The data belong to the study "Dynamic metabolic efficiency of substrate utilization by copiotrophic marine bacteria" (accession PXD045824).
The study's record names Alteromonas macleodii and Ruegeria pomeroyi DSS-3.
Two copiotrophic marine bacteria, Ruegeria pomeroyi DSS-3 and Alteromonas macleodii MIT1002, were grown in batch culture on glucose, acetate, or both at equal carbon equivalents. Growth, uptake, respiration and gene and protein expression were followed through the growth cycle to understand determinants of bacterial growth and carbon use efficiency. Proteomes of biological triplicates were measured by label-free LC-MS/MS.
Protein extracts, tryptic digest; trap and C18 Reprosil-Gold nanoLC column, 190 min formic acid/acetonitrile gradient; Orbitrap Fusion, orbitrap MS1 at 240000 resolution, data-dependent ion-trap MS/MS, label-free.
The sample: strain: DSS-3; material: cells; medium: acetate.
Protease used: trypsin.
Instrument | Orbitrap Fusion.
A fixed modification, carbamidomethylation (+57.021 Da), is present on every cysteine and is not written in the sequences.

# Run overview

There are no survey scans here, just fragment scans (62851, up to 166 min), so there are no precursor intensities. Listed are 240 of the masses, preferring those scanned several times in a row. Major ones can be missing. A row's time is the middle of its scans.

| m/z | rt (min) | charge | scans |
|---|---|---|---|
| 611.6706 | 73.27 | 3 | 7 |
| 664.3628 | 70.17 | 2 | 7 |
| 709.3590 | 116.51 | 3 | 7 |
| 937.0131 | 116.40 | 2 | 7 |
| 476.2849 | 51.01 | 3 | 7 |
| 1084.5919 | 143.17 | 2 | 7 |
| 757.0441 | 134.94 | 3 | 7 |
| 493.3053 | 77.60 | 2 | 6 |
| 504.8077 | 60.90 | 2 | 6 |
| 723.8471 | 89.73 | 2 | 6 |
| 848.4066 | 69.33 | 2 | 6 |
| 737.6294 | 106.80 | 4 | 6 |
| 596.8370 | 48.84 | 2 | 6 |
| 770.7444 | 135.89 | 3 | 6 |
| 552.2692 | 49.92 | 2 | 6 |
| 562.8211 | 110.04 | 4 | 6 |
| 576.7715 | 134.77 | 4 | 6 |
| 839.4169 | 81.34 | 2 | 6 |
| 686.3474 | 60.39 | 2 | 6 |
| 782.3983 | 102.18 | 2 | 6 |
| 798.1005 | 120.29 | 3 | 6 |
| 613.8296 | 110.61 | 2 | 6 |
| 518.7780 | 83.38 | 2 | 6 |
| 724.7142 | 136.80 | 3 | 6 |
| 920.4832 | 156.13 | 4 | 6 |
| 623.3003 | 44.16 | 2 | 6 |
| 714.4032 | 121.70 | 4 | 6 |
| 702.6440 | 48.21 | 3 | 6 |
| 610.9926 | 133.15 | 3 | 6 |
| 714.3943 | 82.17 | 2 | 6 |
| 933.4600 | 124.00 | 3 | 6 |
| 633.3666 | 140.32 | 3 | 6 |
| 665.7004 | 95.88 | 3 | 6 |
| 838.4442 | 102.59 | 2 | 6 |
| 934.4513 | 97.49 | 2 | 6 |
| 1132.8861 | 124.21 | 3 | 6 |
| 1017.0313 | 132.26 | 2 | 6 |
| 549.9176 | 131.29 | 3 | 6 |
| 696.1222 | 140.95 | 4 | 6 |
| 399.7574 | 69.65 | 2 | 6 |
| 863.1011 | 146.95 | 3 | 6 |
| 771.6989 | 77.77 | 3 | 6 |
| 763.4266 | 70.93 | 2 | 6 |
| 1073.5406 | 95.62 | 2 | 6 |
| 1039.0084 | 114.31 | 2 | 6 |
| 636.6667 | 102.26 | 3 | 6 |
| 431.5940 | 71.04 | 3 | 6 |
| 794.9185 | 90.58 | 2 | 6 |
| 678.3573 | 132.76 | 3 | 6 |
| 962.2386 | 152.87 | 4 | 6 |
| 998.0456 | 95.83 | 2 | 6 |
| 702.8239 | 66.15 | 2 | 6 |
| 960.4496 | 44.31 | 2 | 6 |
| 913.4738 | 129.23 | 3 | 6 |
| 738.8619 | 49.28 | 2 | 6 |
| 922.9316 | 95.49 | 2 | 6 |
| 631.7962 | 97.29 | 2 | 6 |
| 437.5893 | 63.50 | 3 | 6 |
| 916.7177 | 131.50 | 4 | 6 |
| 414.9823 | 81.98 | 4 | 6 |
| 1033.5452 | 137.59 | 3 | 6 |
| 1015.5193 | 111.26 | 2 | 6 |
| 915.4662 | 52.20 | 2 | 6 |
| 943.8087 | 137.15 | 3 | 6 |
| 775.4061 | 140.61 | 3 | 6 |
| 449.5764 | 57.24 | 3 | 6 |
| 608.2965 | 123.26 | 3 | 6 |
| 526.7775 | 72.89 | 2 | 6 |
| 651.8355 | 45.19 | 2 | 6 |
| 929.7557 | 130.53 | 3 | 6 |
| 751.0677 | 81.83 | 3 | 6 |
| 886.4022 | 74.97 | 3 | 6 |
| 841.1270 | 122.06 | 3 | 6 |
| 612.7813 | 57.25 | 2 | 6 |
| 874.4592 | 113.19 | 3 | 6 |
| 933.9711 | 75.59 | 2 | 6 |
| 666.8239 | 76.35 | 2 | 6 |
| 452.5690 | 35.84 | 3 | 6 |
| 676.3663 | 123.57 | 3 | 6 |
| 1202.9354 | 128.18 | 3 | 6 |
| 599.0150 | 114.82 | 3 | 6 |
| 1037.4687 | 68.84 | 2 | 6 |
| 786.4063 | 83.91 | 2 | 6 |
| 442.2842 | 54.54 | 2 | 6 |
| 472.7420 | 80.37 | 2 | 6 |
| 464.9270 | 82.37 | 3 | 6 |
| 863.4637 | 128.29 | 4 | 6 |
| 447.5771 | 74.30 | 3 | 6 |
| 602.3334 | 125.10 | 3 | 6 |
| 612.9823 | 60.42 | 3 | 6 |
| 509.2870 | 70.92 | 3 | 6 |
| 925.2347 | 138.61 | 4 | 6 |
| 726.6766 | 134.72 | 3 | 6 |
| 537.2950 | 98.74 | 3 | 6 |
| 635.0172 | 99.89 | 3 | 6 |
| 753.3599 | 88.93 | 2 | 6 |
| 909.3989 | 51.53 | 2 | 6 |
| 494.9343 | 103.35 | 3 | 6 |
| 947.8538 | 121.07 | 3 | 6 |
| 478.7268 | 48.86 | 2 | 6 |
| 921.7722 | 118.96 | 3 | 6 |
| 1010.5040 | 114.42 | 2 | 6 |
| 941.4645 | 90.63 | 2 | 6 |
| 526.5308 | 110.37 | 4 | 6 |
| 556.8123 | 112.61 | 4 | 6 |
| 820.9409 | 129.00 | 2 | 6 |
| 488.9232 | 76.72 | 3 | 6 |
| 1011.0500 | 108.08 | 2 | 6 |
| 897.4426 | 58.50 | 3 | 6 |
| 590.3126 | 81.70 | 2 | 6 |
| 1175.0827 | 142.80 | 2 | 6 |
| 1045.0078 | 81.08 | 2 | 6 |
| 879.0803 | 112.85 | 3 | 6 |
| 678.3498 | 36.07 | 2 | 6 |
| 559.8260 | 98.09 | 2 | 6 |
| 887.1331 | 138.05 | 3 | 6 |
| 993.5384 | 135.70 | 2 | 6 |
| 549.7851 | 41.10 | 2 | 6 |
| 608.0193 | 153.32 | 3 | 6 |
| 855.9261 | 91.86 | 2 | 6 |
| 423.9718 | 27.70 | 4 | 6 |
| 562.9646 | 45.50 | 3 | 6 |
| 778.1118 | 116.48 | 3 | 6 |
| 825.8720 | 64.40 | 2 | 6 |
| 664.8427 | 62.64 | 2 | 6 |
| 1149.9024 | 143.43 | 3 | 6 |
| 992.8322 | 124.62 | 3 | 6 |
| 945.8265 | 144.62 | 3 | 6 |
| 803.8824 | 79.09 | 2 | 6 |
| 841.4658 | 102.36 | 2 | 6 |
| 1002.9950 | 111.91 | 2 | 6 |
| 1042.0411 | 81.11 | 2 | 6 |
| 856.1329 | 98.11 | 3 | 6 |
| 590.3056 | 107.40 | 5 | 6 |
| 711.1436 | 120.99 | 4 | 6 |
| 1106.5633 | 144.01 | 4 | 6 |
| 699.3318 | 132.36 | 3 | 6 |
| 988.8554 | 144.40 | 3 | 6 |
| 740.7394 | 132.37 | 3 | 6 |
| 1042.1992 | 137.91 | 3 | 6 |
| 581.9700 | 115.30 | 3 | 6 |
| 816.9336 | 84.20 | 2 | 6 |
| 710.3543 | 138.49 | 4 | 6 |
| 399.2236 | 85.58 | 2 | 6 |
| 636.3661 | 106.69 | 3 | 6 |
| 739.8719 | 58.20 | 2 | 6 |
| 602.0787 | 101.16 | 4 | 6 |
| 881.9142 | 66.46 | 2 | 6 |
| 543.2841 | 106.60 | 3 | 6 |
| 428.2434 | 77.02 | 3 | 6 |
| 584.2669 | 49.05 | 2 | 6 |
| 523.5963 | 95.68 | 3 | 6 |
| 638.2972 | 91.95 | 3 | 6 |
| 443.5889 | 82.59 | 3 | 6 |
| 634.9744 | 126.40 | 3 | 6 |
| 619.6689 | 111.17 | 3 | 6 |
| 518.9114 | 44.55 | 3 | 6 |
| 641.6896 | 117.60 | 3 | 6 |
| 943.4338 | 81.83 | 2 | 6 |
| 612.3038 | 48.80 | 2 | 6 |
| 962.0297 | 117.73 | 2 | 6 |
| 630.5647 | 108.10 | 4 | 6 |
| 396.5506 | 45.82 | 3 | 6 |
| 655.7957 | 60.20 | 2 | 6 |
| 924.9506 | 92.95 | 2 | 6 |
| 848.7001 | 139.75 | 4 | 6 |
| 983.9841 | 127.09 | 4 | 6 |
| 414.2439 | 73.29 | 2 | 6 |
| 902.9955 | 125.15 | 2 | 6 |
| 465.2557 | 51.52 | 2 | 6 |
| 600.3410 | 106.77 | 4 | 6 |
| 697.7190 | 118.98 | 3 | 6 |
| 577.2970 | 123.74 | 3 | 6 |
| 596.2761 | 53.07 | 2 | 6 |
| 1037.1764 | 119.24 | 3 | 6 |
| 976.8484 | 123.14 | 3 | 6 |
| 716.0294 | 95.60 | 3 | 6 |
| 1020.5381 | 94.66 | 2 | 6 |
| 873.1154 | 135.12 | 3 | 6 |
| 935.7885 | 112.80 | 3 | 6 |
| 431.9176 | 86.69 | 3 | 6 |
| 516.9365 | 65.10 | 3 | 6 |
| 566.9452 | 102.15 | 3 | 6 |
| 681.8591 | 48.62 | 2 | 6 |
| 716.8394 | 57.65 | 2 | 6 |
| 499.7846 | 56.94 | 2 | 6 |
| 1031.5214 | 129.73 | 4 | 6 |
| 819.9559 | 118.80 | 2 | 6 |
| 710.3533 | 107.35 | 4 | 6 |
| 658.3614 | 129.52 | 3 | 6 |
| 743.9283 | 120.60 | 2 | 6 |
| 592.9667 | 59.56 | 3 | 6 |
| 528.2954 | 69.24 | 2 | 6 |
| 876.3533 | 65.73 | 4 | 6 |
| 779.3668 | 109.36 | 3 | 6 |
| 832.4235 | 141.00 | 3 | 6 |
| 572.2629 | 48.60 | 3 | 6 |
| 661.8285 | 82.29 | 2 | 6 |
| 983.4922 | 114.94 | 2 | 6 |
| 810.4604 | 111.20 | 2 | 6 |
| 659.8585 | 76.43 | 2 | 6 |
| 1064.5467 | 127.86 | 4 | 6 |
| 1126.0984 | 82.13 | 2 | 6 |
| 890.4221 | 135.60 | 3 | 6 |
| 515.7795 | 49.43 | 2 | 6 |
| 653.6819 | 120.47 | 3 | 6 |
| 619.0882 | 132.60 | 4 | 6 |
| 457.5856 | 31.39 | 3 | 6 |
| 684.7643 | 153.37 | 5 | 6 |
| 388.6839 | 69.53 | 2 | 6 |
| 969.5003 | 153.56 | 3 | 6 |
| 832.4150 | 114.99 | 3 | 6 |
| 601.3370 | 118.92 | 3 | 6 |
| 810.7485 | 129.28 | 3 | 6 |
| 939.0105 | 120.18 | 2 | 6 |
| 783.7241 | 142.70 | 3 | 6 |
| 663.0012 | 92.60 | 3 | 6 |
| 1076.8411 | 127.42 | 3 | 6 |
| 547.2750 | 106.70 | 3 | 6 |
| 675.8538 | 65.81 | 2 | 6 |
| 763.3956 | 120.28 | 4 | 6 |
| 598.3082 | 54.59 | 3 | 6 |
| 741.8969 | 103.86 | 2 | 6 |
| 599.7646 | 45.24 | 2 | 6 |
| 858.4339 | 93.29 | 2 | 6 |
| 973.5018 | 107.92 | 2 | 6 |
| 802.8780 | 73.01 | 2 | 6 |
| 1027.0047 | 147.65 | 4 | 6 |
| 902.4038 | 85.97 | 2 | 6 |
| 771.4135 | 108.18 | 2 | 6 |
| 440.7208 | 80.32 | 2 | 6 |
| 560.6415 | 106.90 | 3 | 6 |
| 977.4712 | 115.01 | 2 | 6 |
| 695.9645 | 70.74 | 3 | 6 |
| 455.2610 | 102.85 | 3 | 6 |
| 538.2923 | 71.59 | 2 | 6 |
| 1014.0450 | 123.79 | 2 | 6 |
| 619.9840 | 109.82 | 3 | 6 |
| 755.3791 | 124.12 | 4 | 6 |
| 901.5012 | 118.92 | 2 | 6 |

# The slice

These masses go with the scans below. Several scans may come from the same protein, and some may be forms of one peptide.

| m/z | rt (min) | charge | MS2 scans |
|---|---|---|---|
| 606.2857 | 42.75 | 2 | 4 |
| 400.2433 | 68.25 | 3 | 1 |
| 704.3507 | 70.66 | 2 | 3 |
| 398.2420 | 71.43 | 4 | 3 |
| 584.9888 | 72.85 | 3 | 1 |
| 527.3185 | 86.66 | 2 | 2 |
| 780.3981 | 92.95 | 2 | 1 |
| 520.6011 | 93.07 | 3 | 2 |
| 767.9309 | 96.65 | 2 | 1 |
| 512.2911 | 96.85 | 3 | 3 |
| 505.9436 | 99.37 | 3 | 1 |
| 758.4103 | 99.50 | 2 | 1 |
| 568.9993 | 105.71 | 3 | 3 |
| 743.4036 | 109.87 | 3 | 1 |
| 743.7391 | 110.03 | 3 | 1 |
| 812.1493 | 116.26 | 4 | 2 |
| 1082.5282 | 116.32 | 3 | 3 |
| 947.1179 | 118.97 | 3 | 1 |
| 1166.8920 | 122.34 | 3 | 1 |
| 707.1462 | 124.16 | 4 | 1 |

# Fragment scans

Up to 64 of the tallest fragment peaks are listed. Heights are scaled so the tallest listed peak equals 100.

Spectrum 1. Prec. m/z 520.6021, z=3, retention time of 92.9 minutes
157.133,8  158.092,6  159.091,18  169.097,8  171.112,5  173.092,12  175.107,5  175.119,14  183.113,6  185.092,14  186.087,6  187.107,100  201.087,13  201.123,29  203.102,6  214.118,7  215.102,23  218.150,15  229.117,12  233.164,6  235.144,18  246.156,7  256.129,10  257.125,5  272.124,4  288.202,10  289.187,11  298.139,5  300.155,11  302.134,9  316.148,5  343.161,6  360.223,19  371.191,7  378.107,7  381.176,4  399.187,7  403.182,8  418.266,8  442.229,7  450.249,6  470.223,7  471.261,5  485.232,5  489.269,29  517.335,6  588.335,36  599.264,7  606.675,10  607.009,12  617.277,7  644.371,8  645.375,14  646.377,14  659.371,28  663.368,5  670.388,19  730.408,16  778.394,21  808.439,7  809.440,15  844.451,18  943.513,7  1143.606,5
Fragment matches:
  218.15 y2 +AK
  289.19 y3 +A
  360.22 y4 +A
  489.27 y5 +E
  588.34 y6 +V
  659.37 y7 +A
  730.41 y8 +A
  844.45 y9 +N
  943.51 y10 +V
  1143.61 y12 +AE
  215.10 b2 +DV
  316.15 b3 +T
  617.28 b6 +TAE
  201.12 y2-NH3
  298.14 b3-H2O
  399.19 b4-H2O
  470.22 b5-H2O
  599.26 b6-H2O
  187.11 a2
  158.09 internal NA-CO
  171.11 internal AV
  173.09 internal TA
  175.11 internal TT-CO
  185.09 internal TT-H2O
  186.09 internal NA
  201.09 internal AE
  203.10 internal TT
  214.12 internal VN
  229.12 internal EV
  257.13 internal NAA
  272.12 internal EAA
  300.16 internal AEV
  302.13 internal TAE
  343.16 internal EVN
  371.19 internal AAVE
  403.18 internal TTAE
Possible sequences:
1. DVTTAEVNAAVEAAAK [0.99]
Protein: Glyceraldehyde-3-phosphate dehydrogenase, type I (gap-3, Q5LRD1)

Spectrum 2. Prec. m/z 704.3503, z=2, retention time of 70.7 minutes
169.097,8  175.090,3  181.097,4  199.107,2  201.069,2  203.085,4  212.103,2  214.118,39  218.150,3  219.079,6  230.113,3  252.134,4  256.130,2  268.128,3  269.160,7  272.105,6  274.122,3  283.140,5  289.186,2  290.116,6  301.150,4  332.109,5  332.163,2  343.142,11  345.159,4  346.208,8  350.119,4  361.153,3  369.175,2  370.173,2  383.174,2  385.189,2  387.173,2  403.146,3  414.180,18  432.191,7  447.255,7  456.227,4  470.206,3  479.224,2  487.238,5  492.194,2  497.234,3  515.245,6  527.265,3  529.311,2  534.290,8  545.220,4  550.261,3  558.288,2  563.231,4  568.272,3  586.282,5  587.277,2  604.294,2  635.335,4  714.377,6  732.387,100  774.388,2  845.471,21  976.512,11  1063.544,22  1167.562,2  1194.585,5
Fragment matches:
  218.15 y2 +AK
  289.19 y3 +A
  346.21 y4 +G
  447.26 y5 +T
  534.29 y6 +S
  635.34 y7 +T
  732.39 y8 +P
  845.47 y9 +I
  976.51 y10 +M
  1063.54 y11 +S
  1194.59 y12 +M
  214.12 b3 +AAA
  345.16 b4 +M
  432.19 b5 +S
  563.23 b6 +M
  714.38 y8-H2O
  414.18 b5-H2O
  545.22 b6-H2O
  175.09 internal AM-CO
  181.10 internal PT-H2O
  199.11 internal PT
  201.07 internal MS-H2O
  203.09 internal AM
  212.10 internal TGA-H2O
  219.08 internal MS
  230.11 internal TGA
  272.11 internal AMS-H2O
  274.12 internal AAM
  290.12 internal AMS
  301.15 internal TGAA
  332.11 internal MSM-H2O
  332.16 internal SMI
  350.12 internal MSM
  361.15 internal AAMS
  515.25 internal PTSTGA
Possible sequences:
1. AAAMSMIPTSTGAAK [0.99]
Protein: Glyceraldehyde-3-phosphate dehydrogenase, type I (gap-3, Q5LRD1)

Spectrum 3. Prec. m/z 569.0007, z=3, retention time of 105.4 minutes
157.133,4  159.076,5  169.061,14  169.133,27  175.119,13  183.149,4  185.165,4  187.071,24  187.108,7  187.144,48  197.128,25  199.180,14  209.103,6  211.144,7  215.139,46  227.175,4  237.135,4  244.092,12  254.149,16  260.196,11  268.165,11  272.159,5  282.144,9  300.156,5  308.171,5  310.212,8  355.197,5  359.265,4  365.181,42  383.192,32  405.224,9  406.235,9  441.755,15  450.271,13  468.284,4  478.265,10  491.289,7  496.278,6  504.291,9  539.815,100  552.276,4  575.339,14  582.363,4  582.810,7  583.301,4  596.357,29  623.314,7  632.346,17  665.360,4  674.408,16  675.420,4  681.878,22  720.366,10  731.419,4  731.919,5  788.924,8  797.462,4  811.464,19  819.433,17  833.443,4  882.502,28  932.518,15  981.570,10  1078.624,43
Fragment matches:
  260.20 y2 +LK
  359.27 y3 +V
  575.34 y5 +SE
  674.41 y6 +V
  811.46 y7 +H
  406.24 y7^2+
  882.50 y8 +A
  441.76 y8^2+
  981.57 y9 +V
  491.29 y9^2+
  1078.62 y10 +P
  539.82 y10^2+
  596.36 y11^2+ +I
  187.07 b2 +EG
  300.16 b3 +L
  169.06 b2-H2O
  282.14 b3-H2O
  383.19 b4-H2O
  496.28 b5-H2O
  159.08 a2
  272.16 a3
  169.13 internal PV-CO
  183.15 internal IP-CO
  187.11 internal VS
  187.14 internal LT-CO
  197.13 internal PV
  199.18 internal II-CO
  209.10 internal AH
  211.14 internal IP
  215.14 internal LT
  227.18 internal II
  237.14 internal HV
  268.17 internal PVA
  308.17 internal VAH
  310.21 internal IPV
  405.22 internal PVAH
  504.29 internal PVAHV
Possible sequences:
1. EGLTIIPVAHVSEVLK [0.99]
Protein: Lon protease (lon, Q5LQ83)

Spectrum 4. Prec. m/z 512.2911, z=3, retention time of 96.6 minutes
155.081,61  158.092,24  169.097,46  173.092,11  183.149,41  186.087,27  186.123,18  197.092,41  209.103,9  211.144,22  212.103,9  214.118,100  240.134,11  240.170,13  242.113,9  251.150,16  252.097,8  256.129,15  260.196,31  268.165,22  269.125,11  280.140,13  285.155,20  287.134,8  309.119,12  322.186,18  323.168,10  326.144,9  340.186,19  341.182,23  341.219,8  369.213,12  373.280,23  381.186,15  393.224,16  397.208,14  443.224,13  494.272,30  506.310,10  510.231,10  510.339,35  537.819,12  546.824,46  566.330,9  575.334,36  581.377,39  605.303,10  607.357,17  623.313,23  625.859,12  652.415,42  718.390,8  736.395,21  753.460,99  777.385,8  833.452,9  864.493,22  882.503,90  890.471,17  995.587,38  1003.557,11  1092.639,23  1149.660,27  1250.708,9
Fragment matches:
  260.20 y2 +IK
  373.28 y3 +L
  510.34 y4 +H
  581.38 y5 +A
  652.42 y6 +A
  753.46 y7 +T
  882.50 y8 +E
  995.59 y9 +L
  1092.64 y10 +P
  546.82 y10^2+
  1149.66 y11 +G
  575.33 y11^2+
  1250.71 y12 +T
  625.86 y12^2+
  718.39 y14^2+ +NA
  214.12 b2 +VN
  285.16 b3 +A
  443.22 b5 +TG
  864.49 y8-H2O
  537.82 y10-H2O^2+
  566.33 y11-H2O^2+
  197.09 b2-NH3
  186.12 a2
  155.08 internal GP
  158.09 internal NA-CO
  173.09 internal AT
  183.15 internal PL-CO
  186.09 internal NA
  209.10 internal AH
  211.14 internal PL
  251.15 internal HL
  256.13 internal TGP
  268.17 internal GPL
  269.13 internal NAT-H2O
  280.14 internal AAH
  287.13 internal NAT
  322.19 internal AHL
  340.19 internal PLE
  369.21 internal TGPL
  381.19 internal TAAH
  393.22 internal AAHL
  397.21 internal GPLE
Possible sequences:
1. VNATGPLETAAHLIK [0.99]
Protein: Glyceraldehyde-3-phosphate dehydrogenase, type I (gap-3, Q5LRD1)

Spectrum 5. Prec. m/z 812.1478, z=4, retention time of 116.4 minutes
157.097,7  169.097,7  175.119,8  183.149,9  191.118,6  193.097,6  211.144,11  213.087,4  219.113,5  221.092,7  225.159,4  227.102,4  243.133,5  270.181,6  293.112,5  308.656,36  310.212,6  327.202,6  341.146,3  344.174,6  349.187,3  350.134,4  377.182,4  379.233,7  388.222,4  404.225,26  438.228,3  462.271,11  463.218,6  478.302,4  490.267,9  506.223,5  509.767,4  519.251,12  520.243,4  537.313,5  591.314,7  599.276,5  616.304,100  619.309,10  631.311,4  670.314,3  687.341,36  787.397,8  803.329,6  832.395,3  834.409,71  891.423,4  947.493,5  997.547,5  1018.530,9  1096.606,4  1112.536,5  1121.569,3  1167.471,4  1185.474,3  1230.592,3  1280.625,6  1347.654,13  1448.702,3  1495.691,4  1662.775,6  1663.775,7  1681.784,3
Fragment matches:
  175.12 y1 +R
  404.23 y3 +QT
  519.25 y4 +D
  616.30 y5 +P
  308.66 y5^2+
  687.34 y6 +A
  344.17 y6^2+
  834.41 y7 +F
  947.49 y8 +I
  1347.65 y12
  1448.70 y13 +T
  157.10 b2 +GV
  270.18 b3 +L
  327.20 b4 +G
  490.27 b5 +Y
  619.31 b6 +E
  787.40 b8 +PA
  1096.61 b11 +PLV
  599.28 y5-NH3
  670.31 y6-NH3
  1681.78 y15-H2O
  462.27 a5
  591.31 a6
  169.10 internal PA
  183.15 internal PL-CO
  191.12 internal FA-CO
  193.10 internal GY-CO
  211.14 internal PL
  213.09 internal PD
  219.11 internal FA
  221.09 internal GY
  227.10 internal EP
  293.11 internal YE
  310.21 internal PLV
  341.15 internal PDQ
  350.13 internal GYE
  379.23 internal PAPL
  463.22 internal LGYE
  478.30 internal PAPLV
Possible sequences:
1. GVLGYEPAPLVSTDFNHTPESSIFAPDQTR [0.99]
Protein: Glyceraldehyde-3-phosphate dehydrogenase, type I (gap-3, Q5LRD1)

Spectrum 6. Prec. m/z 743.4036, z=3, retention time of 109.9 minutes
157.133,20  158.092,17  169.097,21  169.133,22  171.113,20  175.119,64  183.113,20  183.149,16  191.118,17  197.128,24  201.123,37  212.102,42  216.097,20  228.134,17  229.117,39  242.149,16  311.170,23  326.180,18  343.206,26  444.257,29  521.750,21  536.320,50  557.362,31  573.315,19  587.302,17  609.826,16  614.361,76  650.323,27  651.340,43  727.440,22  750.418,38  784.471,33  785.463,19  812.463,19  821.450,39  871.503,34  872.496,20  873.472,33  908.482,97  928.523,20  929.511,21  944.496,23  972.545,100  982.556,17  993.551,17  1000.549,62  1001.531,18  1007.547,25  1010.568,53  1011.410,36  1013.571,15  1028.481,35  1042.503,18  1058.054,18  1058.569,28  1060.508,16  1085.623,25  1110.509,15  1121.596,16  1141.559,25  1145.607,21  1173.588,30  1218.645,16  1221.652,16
Fragment matches:
  175.12 y1 +R
  536.32 y4 +LTF
  651.34 y5 +D
  326.18 y5^2+
  750.42 y6 +V
  821.45 y7 +A
  908.48 y8 +S
  1007.55 y9 +V
  1121.60 y10 +N
  1218.65 y11 +P
  609.83 y11^2+
  928.52 y17^2+
  1000.55 y19^2+ +GS
  1058.05 y20^2+ +D
  229.12 b2 +LD
  812.46 b8
  1010.57 b10 +PT
  1221.65 b12 +PN
  158.09 y1-NH3
  993.55 b10-NH3
  201.12 a2
  784.47 a8
  216.10 internal GSA
  311.17 internal PNV
Possible sequences:
1. LDGSAIRVPTPNVSAVDLTFR [0.99]
Protein: Glyceraldehyde-3-phosphate dehydrogenase, type I (gap-3, Q5LRD1)

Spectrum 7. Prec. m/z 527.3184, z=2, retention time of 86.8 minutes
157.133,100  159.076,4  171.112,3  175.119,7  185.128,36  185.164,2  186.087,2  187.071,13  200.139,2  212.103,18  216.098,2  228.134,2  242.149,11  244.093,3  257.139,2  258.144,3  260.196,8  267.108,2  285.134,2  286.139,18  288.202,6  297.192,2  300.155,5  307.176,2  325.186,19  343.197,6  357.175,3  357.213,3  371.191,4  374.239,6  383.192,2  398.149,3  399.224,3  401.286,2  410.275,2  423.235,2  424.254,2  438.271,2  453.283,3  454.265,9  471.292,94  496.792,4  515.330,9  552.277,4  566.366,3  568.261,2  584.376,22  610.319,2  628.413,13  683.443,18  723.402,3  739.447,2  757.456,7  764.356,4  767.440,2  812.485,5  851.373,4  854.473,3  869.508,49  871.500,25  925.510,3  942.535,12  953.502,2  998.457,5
Fragment matches:
  260.20 y2 +LK
  374.24 y3 +N
  471.29 y4 +P
  584.38 y5 +L
  683.44 y6 +V
  812.49 y7 +E
  869.51 y8 +G
  185.13 b2 +AL
  242.15 b3 +G
  371.19 b4 +E
  357.21 y3-NH3
  453.28 y4-H2O
  454.27 y4-NH3
  157.13 a2
  343.20 a4
  159.08 internal GE-CO
  171.11 internal LG
  187.07 internal GE
  200.14 internal NL-CO
  212.10 internal PN
  228.13 internal NL
  286.14 internal GEV
  300.16 internal LGE
  325.19 internal LPN
  399.22 internal LGEV
  424.25 internal VLPN
  438.27 internal LPNL
Possible sequences:
1. ALGEVLPNLK [0.99]
Protein: Glyceraldehyde-3-phosphate dehydrogenase, type I (gap-3, Q5LRD1)
Likely also present: LANELNILR (2+, m/z 528.31): y1 175.12, y2 288.20, y3 401.29, y4 515.33, y5 628.41, y6 757.46, y7 871.50, y8 942.54

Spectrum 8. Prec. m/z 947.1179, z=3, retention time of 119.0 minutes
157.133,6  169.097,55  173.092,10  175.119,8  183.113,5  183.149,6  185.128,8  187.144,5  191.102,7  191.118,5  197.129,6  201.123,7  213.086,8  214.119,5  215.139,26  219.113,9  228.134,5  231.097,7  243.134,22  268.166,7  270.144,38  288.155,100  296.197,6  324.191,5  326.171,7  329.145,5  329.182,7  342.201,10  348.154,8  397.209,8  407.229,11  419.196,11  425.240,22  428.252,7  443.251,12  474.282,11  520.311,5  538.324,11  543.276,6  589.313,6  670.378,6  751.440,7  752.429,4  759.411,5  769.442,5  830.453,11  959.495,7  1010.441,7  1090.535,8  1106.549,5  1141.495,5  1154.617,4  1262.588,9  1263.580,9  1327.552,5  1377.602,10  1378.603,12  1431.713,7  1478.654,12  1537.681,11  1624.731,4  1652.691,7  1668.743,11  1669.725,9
Fragment matches:
  191.10 y2 +AT
  288.16 y3 +P
  419.20 y4 +M
  243.13 b2 +EI
  342.20 b3 +V
  443.25 b4 +T
  670.38 b6 +LN
  769.44 b7 +V
  173.09 y2-H2O
  270.14 y3-H2O
  324.19 b3-H2O
  425.24 b4-H2O
  538.32 b5-H2O
  751.44 b7-H2O
  215.14 a2
  169.10 internal PA
  183.11 internal VT-H2O
  201.12 internal VT
  213.09 internal DP
  214.12 internal NV
  228.13 internal LN
  268.17 internal PLG
  326.17 internal DPL
  329.15 internal NVD
  329.18 internal TLN
  397.21 internal PLGE
  428.25 internal VTLN
Possible sequences:
1. EIVTLNVDPLGEMGGGIHCATQQMPAT [0.90]
Protein: Porphyromonas-type peptidyl-arginine deiminase family protein (SPO2980, Q5LP70)
Likely also present: ALTETDGDMEAAVDWLR (2+, m/z 946.94): y1 175.12, b2 185.13, y3 474.28, y4 589.31, y6 759.41, y7 830.45, y8 959.50, y9 1090.54, y11 1262.59, y12 1377.60, y13 1478.65

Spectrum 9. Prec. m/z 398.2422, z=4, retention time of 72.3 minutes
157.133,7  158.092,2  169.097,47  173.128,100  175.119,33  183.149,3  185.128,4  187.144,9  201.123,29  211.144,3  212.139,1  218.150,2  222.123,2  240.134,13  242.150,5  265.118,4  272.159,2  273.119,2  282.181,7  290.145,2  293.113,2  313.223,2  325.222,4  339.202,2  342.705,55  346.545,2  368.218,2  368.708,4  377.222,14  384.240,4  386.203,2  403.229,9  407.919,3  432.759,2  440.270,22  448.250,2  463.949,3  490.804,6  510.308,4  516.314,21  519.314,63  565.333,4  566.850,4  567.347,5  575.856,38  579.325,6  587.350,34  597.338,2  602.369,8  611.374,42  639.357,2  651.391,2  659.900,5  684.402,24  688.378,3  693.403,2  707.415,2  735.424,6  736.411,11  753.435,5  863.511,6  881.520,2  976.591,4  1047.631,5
Fragment matches:
  175.12 y1 +R
  290.15 y2 +D
  403.23 y3 +L
  753.44 y6 +PPR
  377.22 y6^2+
  490.80 y8^2+ +VK
  519.31 y9^2+ +G
  346.55 y9^3+
  575.86 y10^2+ +I
  384.24 y10^3+
  611.37 y11^2+ +A
  407.92 y11^3+
  659.90 y12^2+ +P
  440.27 y12^3+
  463.95 y13^3+ +A
  201.12 b2 +SI
  272.16 b3 +A
  516.31 b11^2+
  158.09 y1-NH3
  273.12 y2-NH3
  386.20 y3-NH3
  639.36 y5-NH3
  735.42 y6-H2O
  736.41 y6-NH3
  368.22 y6-H2O^2+
  368.71 y6-NH3^2+
  432.76 y7-NH3^2+
  510.31 y9-H2O^2+
  566.85 y10-H2O^2+
  567.35 y10-NH3^2+
  602.37 y11-H2O^2+
  651.39 y12-NH3^2+
  173.13 a2
  157.13 internal IA-CO
  169.10 internal AP
  185.13 internal IA
  240.13 internal APA
  242.15 internal AIG
  282.18 internal IAP
  325.22 internal VKP
  339.20 internal PAIG
  579.33 internal PPRLD
Possible sequences:
1. SIAPAIGVKPPRLDR [0.99]
Protein: Lon protease (lon, Q5LQ83)

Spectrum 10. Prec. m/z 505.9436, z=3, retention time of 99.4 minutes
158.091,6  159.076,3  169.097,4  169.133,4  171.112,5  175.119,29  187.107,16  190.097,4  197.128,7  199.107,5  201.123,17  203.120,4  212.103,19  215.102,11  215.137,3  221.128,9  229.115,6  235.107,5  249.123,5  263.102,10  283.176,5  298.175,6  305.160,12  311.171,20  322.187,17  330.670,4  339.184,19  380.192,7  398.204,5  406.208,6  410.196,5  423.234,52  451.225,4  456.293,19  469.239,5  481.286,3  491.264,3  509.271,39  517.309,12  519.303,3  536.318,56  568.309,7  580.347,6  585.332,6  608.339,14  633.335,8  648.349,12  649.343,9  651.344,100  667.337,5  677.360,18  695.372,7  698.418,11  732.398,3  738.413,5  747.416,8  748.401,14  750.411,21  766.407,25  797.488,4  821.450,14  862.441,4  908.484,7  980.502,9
Compared with scan 6, this peptide measures about 712.38 Da lighter. Recurring here: scan 6's y1, y4, y5, y6, y7 and y8. Moved by the same mass: scan 6's b12 to 509.27 (b5 here).
Fragment matches:
  175.12 y1 +R
  322.19 y2 +F
  423.23 y3 +T
  536.32 y4 +L
  651.34 y5 +D
  750.41 y6 +V
  821.45 y7 +A
  908.48 y8 +S
  197.13 b2 +VP
  298.18 b3 +T
  509.27 b5 +PN
  608.34 b6 +V
  695.37 b7 +S
  766.41 b8 +A
  980.50 b10 +VD
  158.09 y1-NH3
  305.16 y2-NH3
  406.21 y3-NH3
  633.34 y5-H2O
  732.40 y6-H2O
  491.26 b5-H2O
  677.36 b7-H2O
  748.40 b8-H2O
  169.13 a2
  580.35 a6
  738.41 a8
  159.08 internal SA
  169.10 internal VS-H2O
  171.11 internal AV
  187.11 internal VS
  199.11 internal PT
  212.10 internal PN
  215.10 internal VD
  215.14 internal LT
  221.13 internal TF-CO
  249.12 internal TF
  311.17 internal PNV
  398.20 internal PNVS
  469.24 internal PNVSA
  568.31 internal PNVSAV
Possible sequences:
1. VPTPNVSAVDLTFR [0.98]
Protein: Glyceraldehyde-3-phosphate dehydrogenase, type I (gap-3, Q5LRD1)

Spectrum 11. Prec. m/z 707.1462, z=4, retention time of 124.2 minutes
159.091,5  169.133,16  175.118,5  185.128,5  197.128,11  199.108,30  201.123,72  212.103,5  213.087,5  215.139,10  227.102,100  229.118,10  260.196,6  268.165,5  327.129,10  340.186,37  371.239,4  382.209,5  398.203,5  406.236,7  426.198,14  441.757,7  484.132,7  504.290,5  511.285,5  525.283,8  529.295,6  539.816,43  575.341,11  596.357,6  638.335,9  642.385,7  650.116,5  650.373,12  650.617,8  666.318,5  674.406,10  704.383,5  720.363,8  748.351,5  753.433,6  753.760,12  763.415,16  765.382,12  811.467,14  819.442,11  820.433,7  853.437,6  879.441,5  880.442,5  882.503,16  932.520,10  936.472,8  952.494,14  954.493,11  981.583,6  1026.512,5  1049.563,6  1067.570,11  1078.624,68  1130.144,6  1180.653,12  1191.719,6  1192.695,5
Compared with scan 3, this peptide measures about 1120.58 Da heavier. Shared peaks include scan 3's y7, y7^2+, y8, y8^2+, y9, y10, y10^2+ and y11^2+.
Fragment matches:
  260.20 y2 +LK
  575.34 y5 +SEV
  674.41 y6 +V
  811.47 y7 +H
  406.24 y7^2+
  882.50 y8 +A
  441.76 y8^2+
  981.58 y9 +V
  1078.62 y10 +P
  539.82 y10^2+
  1191.72 y11 +I
  596.36 y11^2+
  753.43 y21^3+
  650.12 y24^4+ +PEI
  229.12 b2 +DL
  1067.57 b20-H2O^2+
  201.12 a2
  268.17 internal PVA
  327.13 internal PDN
  340.19 internal LPE
  426.20 internal PDNV
  504.29 internal PVAHV
  650.37 y24^4+ isotope
Possible sequences:
1. DLPEIPDNVKEGLTIIPVAHVSEVLK [0.90]
Protein: Lon protease (lon, Q5LQ83)

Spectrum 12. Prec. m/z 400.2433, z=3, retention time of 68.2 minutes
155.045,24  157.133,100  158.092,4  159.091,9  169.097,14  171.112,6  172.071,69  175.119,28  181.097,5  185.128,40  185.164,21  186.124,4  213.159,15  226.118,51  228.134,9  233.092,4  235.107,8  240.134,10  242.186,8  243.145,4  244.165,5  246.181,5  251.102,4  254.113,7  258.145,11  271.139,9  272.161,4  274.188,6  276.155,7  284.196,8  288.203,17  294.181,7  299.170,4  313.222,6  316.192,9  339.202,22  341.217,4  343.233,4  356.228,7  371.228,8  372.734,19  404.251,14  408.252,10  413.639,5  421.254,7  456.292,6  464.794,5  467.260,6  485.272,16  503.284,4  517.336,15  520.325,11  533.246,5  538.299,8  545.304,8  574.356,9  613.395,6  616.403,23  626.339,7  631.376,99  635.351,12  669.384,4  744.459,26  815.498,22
Fragment matches:
  276.16 y2 +EK
  404.25 y3 +K
  517.34 y4 +L
  574.36 y5 +G
  631.38 y6 +G
  316.19 y6^2+
  744.46 y7 +I
  372.73 y7^2+
  815.50 y8 +A
  408.25 y8^2+
  464.79 y9^2+ +L
  172.07 b2 +GN
  271.14 b3 +V
  258.15 y2-H2O
  155.05 b2-NH3
  254.11 b3-NH3
  243.15 a3
  228.13 internal IGG
  284.20 internal VLA
  299.17 internal AIGG
  341.22 internal IGGL
  356.23 internal GGLK
  371.23 internal LKE
Possible sequences:
1. GNVLAIGGLKEK [0.99]
Protein: Lon protease (lon, Q5LQ83)

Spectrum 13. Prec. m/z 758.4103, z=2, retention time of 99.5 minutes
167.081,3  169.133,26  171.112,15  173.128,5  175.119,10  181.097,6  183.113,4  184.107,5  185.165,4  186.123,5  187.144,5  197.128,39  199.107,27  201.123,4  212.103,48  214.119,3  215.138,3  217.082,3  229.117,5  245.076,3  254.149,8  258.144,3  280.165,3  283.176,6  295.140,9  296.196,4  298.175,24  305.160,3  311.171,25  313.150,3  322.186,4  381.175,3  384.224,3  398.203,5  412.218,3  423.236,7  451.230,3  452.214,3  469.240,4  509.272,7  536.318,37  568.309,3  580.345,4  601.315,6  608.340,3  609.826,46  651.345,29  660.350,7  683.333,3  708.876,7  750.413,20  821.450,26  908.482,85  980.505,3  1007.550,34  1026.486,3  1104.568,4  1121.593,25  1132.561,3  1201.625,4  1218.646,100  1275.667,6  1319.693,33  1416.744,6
Same neutral mass as scan 10, in a different charge state and at about the same time. The peaks in common include that scan's y1, y2, y3, y4, y5, y6, y7 and y8.
Fragment matches:
  175.12 y1 +R
  322.19 y2 +F
  423.24 y3 +T
  536.32 y4 +L
  651.35 y5 +D
  750.41 y6 +V
  821.45 y7 +A
  908.48 y8 +S
  1007.55 y9 +V
  1121.59 y10 +N
  1218.65 y11 +P
  609.83 y11^2+
  1319.69 y12 +T
  660.35 y12^2+
  1416.74 y13 +P
  708.88 y13^2+
  197.13 b2 +VP
  298.18 b3 +T
  509.27 b5 +PN
  608.34 b6 +V
  980.51 b10
  305.16 y2-NH3
  1104.57 y10-NH3
  1201.63 y11-NH3
  601.32 y11-NH3^2+
  280.17 b3-H2O
  169.13 a2
  580.35 a6
  171.11 internal AV
  181.10 internal PT-H2O
  184.11 internal PN-CO
  186.12 internal NV-CO
  187.14 internal LT-CO
  199.11 internal PT
  201.12 internal DL-CO
  212.10 internal PN
  214.12 internal NV
  215.14 internal LT
  229.12 internal DL
  258.14 internal VSA
  295.14 internal TPN-H2O
  311.17 internal PNV
  313.15 internal TPN
  398.20 internal PNVS
  412.22 internal TPNV
  469.24 internal PNVSA
  568.31 internal PNVSAV
Possible sequences:
1. VPTPNVSAVDLTFR [0.99]
Protein: Glyceraldehyde-3-phosphate dehydrogenase, type I (gap-3, Q5LRD1)

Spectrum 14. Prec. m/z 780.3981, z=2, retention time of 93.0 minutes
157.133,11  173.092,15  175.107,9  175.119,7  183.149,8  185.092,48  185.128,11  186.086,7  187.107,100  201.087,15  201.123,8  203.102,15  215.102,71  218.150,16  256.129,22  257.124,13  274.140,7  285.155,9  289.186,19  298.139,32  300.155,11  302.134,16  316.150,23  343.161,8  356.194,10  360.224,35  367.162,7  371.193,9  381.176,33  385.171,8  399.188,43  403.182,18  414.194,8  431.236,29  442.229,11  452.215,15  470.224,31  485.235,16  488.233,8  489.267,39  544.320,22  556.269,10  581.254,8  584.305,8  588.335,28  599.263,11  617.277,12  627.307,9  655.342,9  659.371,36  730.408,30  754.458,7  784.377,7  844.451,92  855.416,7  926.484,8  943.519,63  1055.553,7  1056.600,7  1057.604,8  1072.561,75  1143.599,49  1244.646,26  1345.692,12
The same neutral mass as scan 1, in a different charge state and at about the same time. Recurring here: that scan's y4, y5, y6, y7, y8, y9, y10 and y12.
Fragment matches:
  218.15 y2 +AK
  289.19 y3 +A
  360.22 y4 +A
  489.27 y5 +E
  588.34 y6 +V
  659.37 y7 +A
  730.41 y8 +A
  844.45 y9 +N
  943.52 y10 +V
  1072.56 y11 +E
  1143.60 y12 +A
  1244.65 y13 +T
  1345.69 y14 +T
  215.10 b2 +DV
  316.15 b3 +T
  488.23 b5 +TA
  617.28 b6 +E
  201.12 y2-NH3
  926.48 y10-NH3
  298.14 b3-H2O
  399.19 b4-H2O
  470.22 b5-H2O
  599.26 b6-H2O
  187.11 a2
  173.09 internal TA
  175.11 internal TT-CO
  185.09 internal TT-H2O
  186.09 internal NA
  201.09 internal AE
  203.10 internal TT
  256.13 internal TTA-H2O
  257.12 internal NAA
  274.14 internal TTA
  285.16 internal VNA
  300.16 internal AEV
  302.13 internal TAE
  343.16 internal EVN
  356.19 internal VNAA
  371.19 internal AAVE
  403.18 internal TTAE
  414.19 internal AEVN
Possible sequences:
1. DVTTAEVNAAVEAAAK [0.99]
Protein: Glyceraldehyde-3-phosphate dehydrogenase, type I (gap-3, Q5LRD1)

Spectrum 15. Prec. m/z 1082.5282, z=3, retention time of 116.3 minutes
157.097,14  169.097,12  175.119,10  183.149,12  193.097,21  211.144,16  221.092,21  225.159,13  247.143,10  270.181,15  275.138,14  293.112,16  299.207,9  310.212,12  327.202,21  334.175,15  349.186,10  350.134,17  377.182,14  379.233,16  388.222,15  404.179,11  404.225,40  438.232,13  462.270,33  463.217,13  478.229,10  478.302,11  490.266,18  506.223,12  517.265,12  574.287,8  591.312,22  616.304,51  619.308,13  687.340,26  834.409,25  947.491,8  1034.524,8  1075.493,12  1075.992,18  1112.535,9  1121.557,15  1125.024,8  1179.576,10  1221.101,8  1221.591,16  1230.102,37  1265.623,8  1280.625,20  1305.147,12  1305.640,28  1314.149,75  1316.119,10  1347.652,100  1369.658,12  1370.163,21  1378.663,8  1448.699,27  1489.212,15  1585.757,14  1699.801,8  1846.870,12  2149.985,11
Same neutral mass as scan 5, at another charge and at about the same time. Recurring here: scan 5's y1, y3, y5, y6, y7, y8, y12 and y13.
Fragment matches:
  175.12 y1 +R
  404.23 y3 +QT
  616.30 y5 +PD
  687.34 y6 +A
  834.41 y7 +F
  947.49 y8 +I
  1034.52 y9 +S
  1121.56 y10 +S
  1347.65 y12 +PE
  1448.70 y13 +T
  1585.76 y14 +H
  1699.80 y15 +N
  1846.87 y16 +F
  2149.99 y19 +STD
  1075.49 y19^2+
  1125.02 y20^2+ +V
  1230.10 y22^2+ +PL
  1265.62 y23^2+ +A
  1314.15 y24^2+ +P
  1378.66 y25^2+ +E
  157.10 b2 +GV
  270.18 b3 +L
  327.20 b4 +G
  490.27 b5 +Y
  619.31 b6 +E
  1221.59 y22-NH3^2+
  1369.66 y25-H2O^2+
  299.21 a4
  462.27 a5
  591.31 a6
  169.10 internal PA
  183.15 internal PL-CO
  193.10 internal GY-CO
  211.14 internal PL
  221.09 internal GY
  293.11 internal YE
  310.21 internal PLV
  334.18 internal LGY
  350.13 internal GYE
  379.23 internal PAPL
  463.22 internal LGYE
  478.30 internal PAPLV
  1075.99 y19^2+ isotope
  1370.16 y25-H2O^2+ isotope
Possible sequences:
1. GVLGYEPAPLVSTDFNHTPESSIFAPDQTR [0.99]
Protein: Glyceraldehyde-3-phosphate dehydrogenase, type I (gap-3, Q5LRD1)

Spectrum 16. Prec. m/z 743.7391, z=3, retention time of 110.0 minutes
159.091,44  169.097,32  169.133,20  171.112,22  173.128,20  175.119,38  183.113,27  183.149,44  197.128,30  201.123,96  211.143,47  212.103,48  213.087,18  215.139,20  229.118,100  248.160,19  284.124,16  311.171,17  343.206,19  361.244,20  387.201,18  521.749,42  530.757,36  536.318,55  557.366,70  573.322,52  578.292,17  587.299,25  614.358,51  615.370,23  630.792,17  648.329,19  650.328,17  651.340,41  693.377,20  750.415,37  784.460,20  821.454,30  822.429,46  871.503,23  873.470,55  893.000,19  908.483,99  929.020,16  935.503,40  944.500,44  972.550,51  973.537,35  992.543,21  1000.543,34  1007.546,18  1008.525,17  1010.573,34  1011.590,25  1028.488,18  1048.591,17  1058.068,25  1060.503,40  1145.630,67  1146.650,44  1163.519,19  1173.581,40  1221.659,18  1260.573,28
Fragment matches:
  175.12 y1 +R
  536.32 y4 +LTF
  651.34 y5 +D
  750.42 y6 +V
  821.45 y7 +A
  908.48 y8 +S
  1007.55 y9 +V
  893.00 y16^2+
  1000.54 y19^2+ +GSA
  1058.07 y20^2+ +D
  229.12 b2 +LD
  1010.57 b10
  1221.66 b12 +PN
  992.54 b10-H2O
  201.12 a2
  311.17 internal PNV
Possible sequences:
1. LDGSAIRVPTPNVSAVDLTFR as its M+1 isotope [0.99]
Protein: Glyceraldehyde-3-phosphate dehydrogenase, type I (gap-3, Q5LRD1)

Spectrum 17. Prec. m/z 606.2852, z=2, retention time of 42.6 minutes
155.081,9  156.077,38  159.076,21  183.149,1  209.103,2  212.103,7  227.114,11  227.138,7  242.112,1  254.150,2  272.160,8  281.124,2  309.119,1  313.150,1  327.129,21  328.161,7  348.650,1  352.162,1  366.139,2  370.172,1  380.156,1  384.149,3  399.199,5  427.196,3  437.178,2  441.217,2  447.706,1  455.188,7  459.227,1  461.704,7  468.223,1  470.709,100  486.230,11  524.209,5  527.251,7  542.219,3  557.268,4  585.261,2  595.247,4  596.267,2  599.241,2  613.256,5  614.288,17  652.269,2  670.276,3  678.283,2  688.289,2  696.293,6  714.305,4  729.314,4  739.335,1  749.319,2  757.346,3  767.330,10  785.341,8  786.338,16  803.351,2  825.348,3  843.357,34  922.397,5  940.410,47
Fragment matches:
  156.08 y1 +H
  227.11 y2 +A
  328.16 y3 +T
  399.20 y4 +A
  486.23 y5 +S
  557.27 y6 +A
  614.29 y7 +G
  729.31 y8 +D
  786.34 y9 +G
  843.36 y10 +G
  940.41 y11 +P
  470.71 y11^2+
  527.25 y12^2+ +L
  159.08 b2 +SA
  272.16 b3 +L
  209.10 y2-H2O
  468.22 y5-H2O
  825.35 y10-H2O
  922.40 y11-H2O
  461.70 y11-H2O^2+
  254.15 b3-H2O
  155.08 internal PG
  212.10 internal PGG
  327.13 internal PGGD
  384.15 internal PGGDG
  455.19 internal PGGDGA
Possible sequences:
1. SALPGGDGASATAH [0.99]
Protein: Lon protease (lon, Q5LQ83)

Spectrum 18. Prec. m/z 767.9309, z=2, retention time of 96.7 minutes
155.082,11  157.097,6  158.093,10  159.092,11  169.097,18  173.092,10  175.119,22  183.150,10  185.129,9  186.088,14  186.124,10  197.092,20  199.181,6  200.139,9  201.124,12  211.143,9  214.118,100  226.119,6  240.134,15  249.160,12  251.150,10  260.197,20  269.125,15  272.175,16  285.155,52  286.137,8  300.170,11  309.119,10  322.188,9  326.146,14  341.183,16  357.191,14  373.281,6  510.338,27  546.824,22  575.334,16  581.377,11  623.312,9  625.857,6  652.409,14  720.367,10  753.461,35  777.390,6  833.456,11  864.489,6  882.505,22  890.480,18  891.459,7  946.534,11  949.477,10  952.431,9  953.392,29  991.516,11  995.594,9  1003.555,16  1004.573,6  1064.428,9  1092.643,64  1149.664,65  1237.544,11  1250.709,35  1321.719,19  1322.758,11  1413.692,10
The same neutral mass as scan 4, at another charge and at about the same time. The peaks in common include scan 4's y8, y9, y10, y10^2+, y11, y11^2+, y12 and y12^2+.
Fragment matches:
  260.20 y2 +IK
  373.28 y3 +L
  510.34 y4 +H
  581.38 y5 +A
  652.41 y6 +A
  753.46 y7 +T
  882.51 y8 +E
  995.59 y9 +L
  1092.64 y10 +P
  546.82 y10^2+
  1149.66 y11 +G
  575.33 y11^2+
  1250.71 y12 +T
  625.86 y12^2+
  214.12 b2 +VN
  285.16 b3 +A
  864.49 y8-H2O
  197.09 b2-NH3
  186.12 a2
  155.08 internal GP
  158.09 internal NA-CO
  173.09 internal AT
  183.15 internal PL-CO
  186.09 internal NA
  211.14 internal PL
  251.15 internal HL
  322.19 internal AHL
Possible sequences:
1. VNATGPLETAAHLIK [0.99]
Protein: Glyceraldehyde-3-phosphate dehydrogenase, type I (gap-3, Q5LRD1)

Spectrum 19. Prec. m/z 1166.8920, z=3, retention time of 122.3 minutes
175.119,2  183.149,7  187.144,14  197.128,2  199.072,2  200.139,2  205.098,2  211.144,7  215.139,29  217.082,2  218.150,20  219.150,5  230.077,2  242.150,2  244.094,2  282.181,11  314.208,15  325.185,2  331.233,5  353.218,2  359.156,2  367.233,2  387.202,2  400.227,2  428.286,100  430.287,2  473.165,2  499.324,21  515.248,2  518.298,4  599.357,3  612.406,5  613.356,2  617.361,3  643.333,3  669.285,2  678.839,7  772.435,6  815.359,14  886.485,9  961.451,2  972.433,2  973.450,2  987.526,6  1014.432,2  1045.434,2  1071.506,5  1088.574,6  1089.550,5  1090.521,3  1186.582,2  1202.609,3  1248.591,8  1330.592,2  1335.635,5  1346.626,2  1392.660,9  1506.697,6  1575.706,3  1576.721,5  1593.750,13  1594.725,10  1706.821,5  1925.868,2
Fragment matches:
  218.15 y2 +AK
  331.23 y3 +L
  428.29 y4 +P
  499.32 y5 +A
  612.41 y6 +L
  772.44 y7 +C
  886.49 y8 +N
  987.53 y9 +T
  1088.57 y10 +T
  1248.59 y11 +C
  1335.64 y12 +S
  1392.66 y13 +G
  1506.70 y14 +N
  1593.75 y15 +S
  1706.82 y16 +I
  215.14 b2 +TI
  314.21 b3 +V
  518.30 b5 +FG
  617.36 b6 +V
  961.45 b9 +NDD
  1202.61 b11 +QL
  200.14 y2-H2O
  1575.71 y15-H2O
  1576.72 y15-NH3
  197.13 b2-H2O
  599.36 b6-H2O
  1071.51 b10-H2O
  187.14 a2
  183.15 internal PL-CO
  199.07 internal DT-H2O
  205.10 internal FG
  211.14 internal PL
  217.08 internal DT
  230.08 internal ND
  242.15 internal QL
  244.09 internal DQ
  282.18 internal LAP
  353.22 internal APLA
  359.16 internal TAAD
  473.17 internal NDDQ
Possible sequences:
1. TIVFGVNDDQLTAADTMISNGSCTTNCLAPLAK [0.99]
Protein: Glyceraldehyde-3-phosphate dehydrogenase, type I (gap-3, Q5LRD1)

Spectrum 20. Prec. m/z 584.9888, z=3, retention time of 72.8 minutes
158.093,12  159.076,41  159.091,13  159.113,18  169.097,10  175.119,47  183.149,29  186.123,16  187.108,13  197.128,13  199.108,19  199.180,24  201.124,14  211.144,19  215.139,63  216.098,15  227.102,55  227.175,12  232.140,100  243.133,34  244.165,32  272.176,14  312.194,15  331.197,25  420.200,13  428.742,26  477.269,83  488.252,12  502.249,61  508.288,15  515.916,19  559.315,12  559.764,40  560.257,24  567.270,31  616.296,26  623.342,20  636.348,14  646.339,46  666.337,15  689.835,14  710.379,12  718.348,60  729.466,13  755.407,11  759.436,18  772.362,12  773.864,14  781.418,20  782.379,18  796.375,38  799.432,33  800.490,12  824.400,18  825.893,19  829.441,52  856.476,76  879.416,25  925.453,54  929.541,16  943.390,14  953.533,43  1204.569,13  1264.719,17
Fragment matches: no assignments
Possible sequences: no confident match
Seems to contain ions of: TGSGGKPLTPPISLDSPK (3+, m/z 584.66): b2 159.08, y2 244.17, y3 331.20, y6 646.34, b9 799.43, y8 856.48, y9 953.53, y12 1264.72

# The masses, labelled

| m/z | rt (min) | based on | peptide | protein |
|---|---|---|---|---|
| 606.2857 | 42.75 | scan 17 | SALPGGDGASATAH | lon |
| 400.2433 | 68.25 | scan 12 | GNVLAIGGLKEK | lon |
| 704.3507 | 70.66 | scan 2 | AAAMSMIPTSTGAAK | gap-3 |
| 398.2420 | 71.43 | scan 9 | SIAPAIGVKPPRLDR | lon |
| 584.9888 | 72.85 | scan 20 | unassigned | - |
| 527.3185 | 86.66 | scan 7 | ALGEVLPNLK | gap-3 |
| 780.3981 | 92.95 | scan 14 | DVTTAEVNAAVEAAAK | gap-3 |
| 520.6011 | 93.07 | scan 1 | DVTTAEVNAAVEAAAK | gap-3 |
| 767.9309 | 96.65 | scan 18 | VNATGPLETAAHLIK | gap-3 |
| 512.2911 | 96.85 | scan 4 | VNATGPLETAAHLIK | gap-3 |
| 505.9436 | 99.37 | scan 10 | VPTPNVSAVDLTFR | gap-3 |
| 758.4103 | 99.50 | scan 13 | VPTPNVSAVDLTFR | gap-3 |
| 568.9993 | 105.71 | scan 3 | EGLTIIPVAHVSEVLK | lon |
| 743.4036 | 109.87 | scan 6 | LDGSAIRVPTPNVSAVDLTFR | gap-3 |
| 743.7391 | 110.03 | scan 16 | LDGSAIRVPTPNVSAVDLTFR as its M+1 isotope | gap-3 |
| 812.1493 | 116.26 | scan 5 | GVLGYEPAPLVSTDFNHTPESSIFAPDQTR | gap-3 |
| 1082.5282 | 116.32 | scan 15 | GVLGYEPAPLVSTDFNHTPESSIFAPDQTR | gap-3 |
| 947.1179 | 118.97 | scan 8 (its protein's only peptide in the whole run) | EIVTLNVDPLGEMGGGIHCATQQMPAT | Porphyromonas-type peptidyl-arginine deiminase family protein (Q5LP70) (rests on one peptide) |
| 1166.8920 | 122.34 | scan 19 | TIVFGVNDDQLTAADTMISNGSCTTNCLAPLAK | gap-3 |
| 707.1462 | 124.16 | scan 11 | DLPEIPDNVKEGLTIIPVAHVSEVLK | lon |

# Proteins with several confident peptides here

- Scans 1, 2, 4, 5, 6, 7, 10, 13, 14, 15, 16, 18 and 19: 8 peptides of Glyceraldehyde-3-phosphate dehydrogenase, type I (gap-3, Q5LRD1). These scans cover residues 34-48, 129-161, 199-223, 226-246, 250-265 and 270-299 of its 333 residues.
- Scans 3, 9, 11, 12 and 17: 5 peptides of Lon protease (lon, Q5LQ83). These scans cover residues 644-658, 708-719, 740-765 and 790-803 of its 803 residues.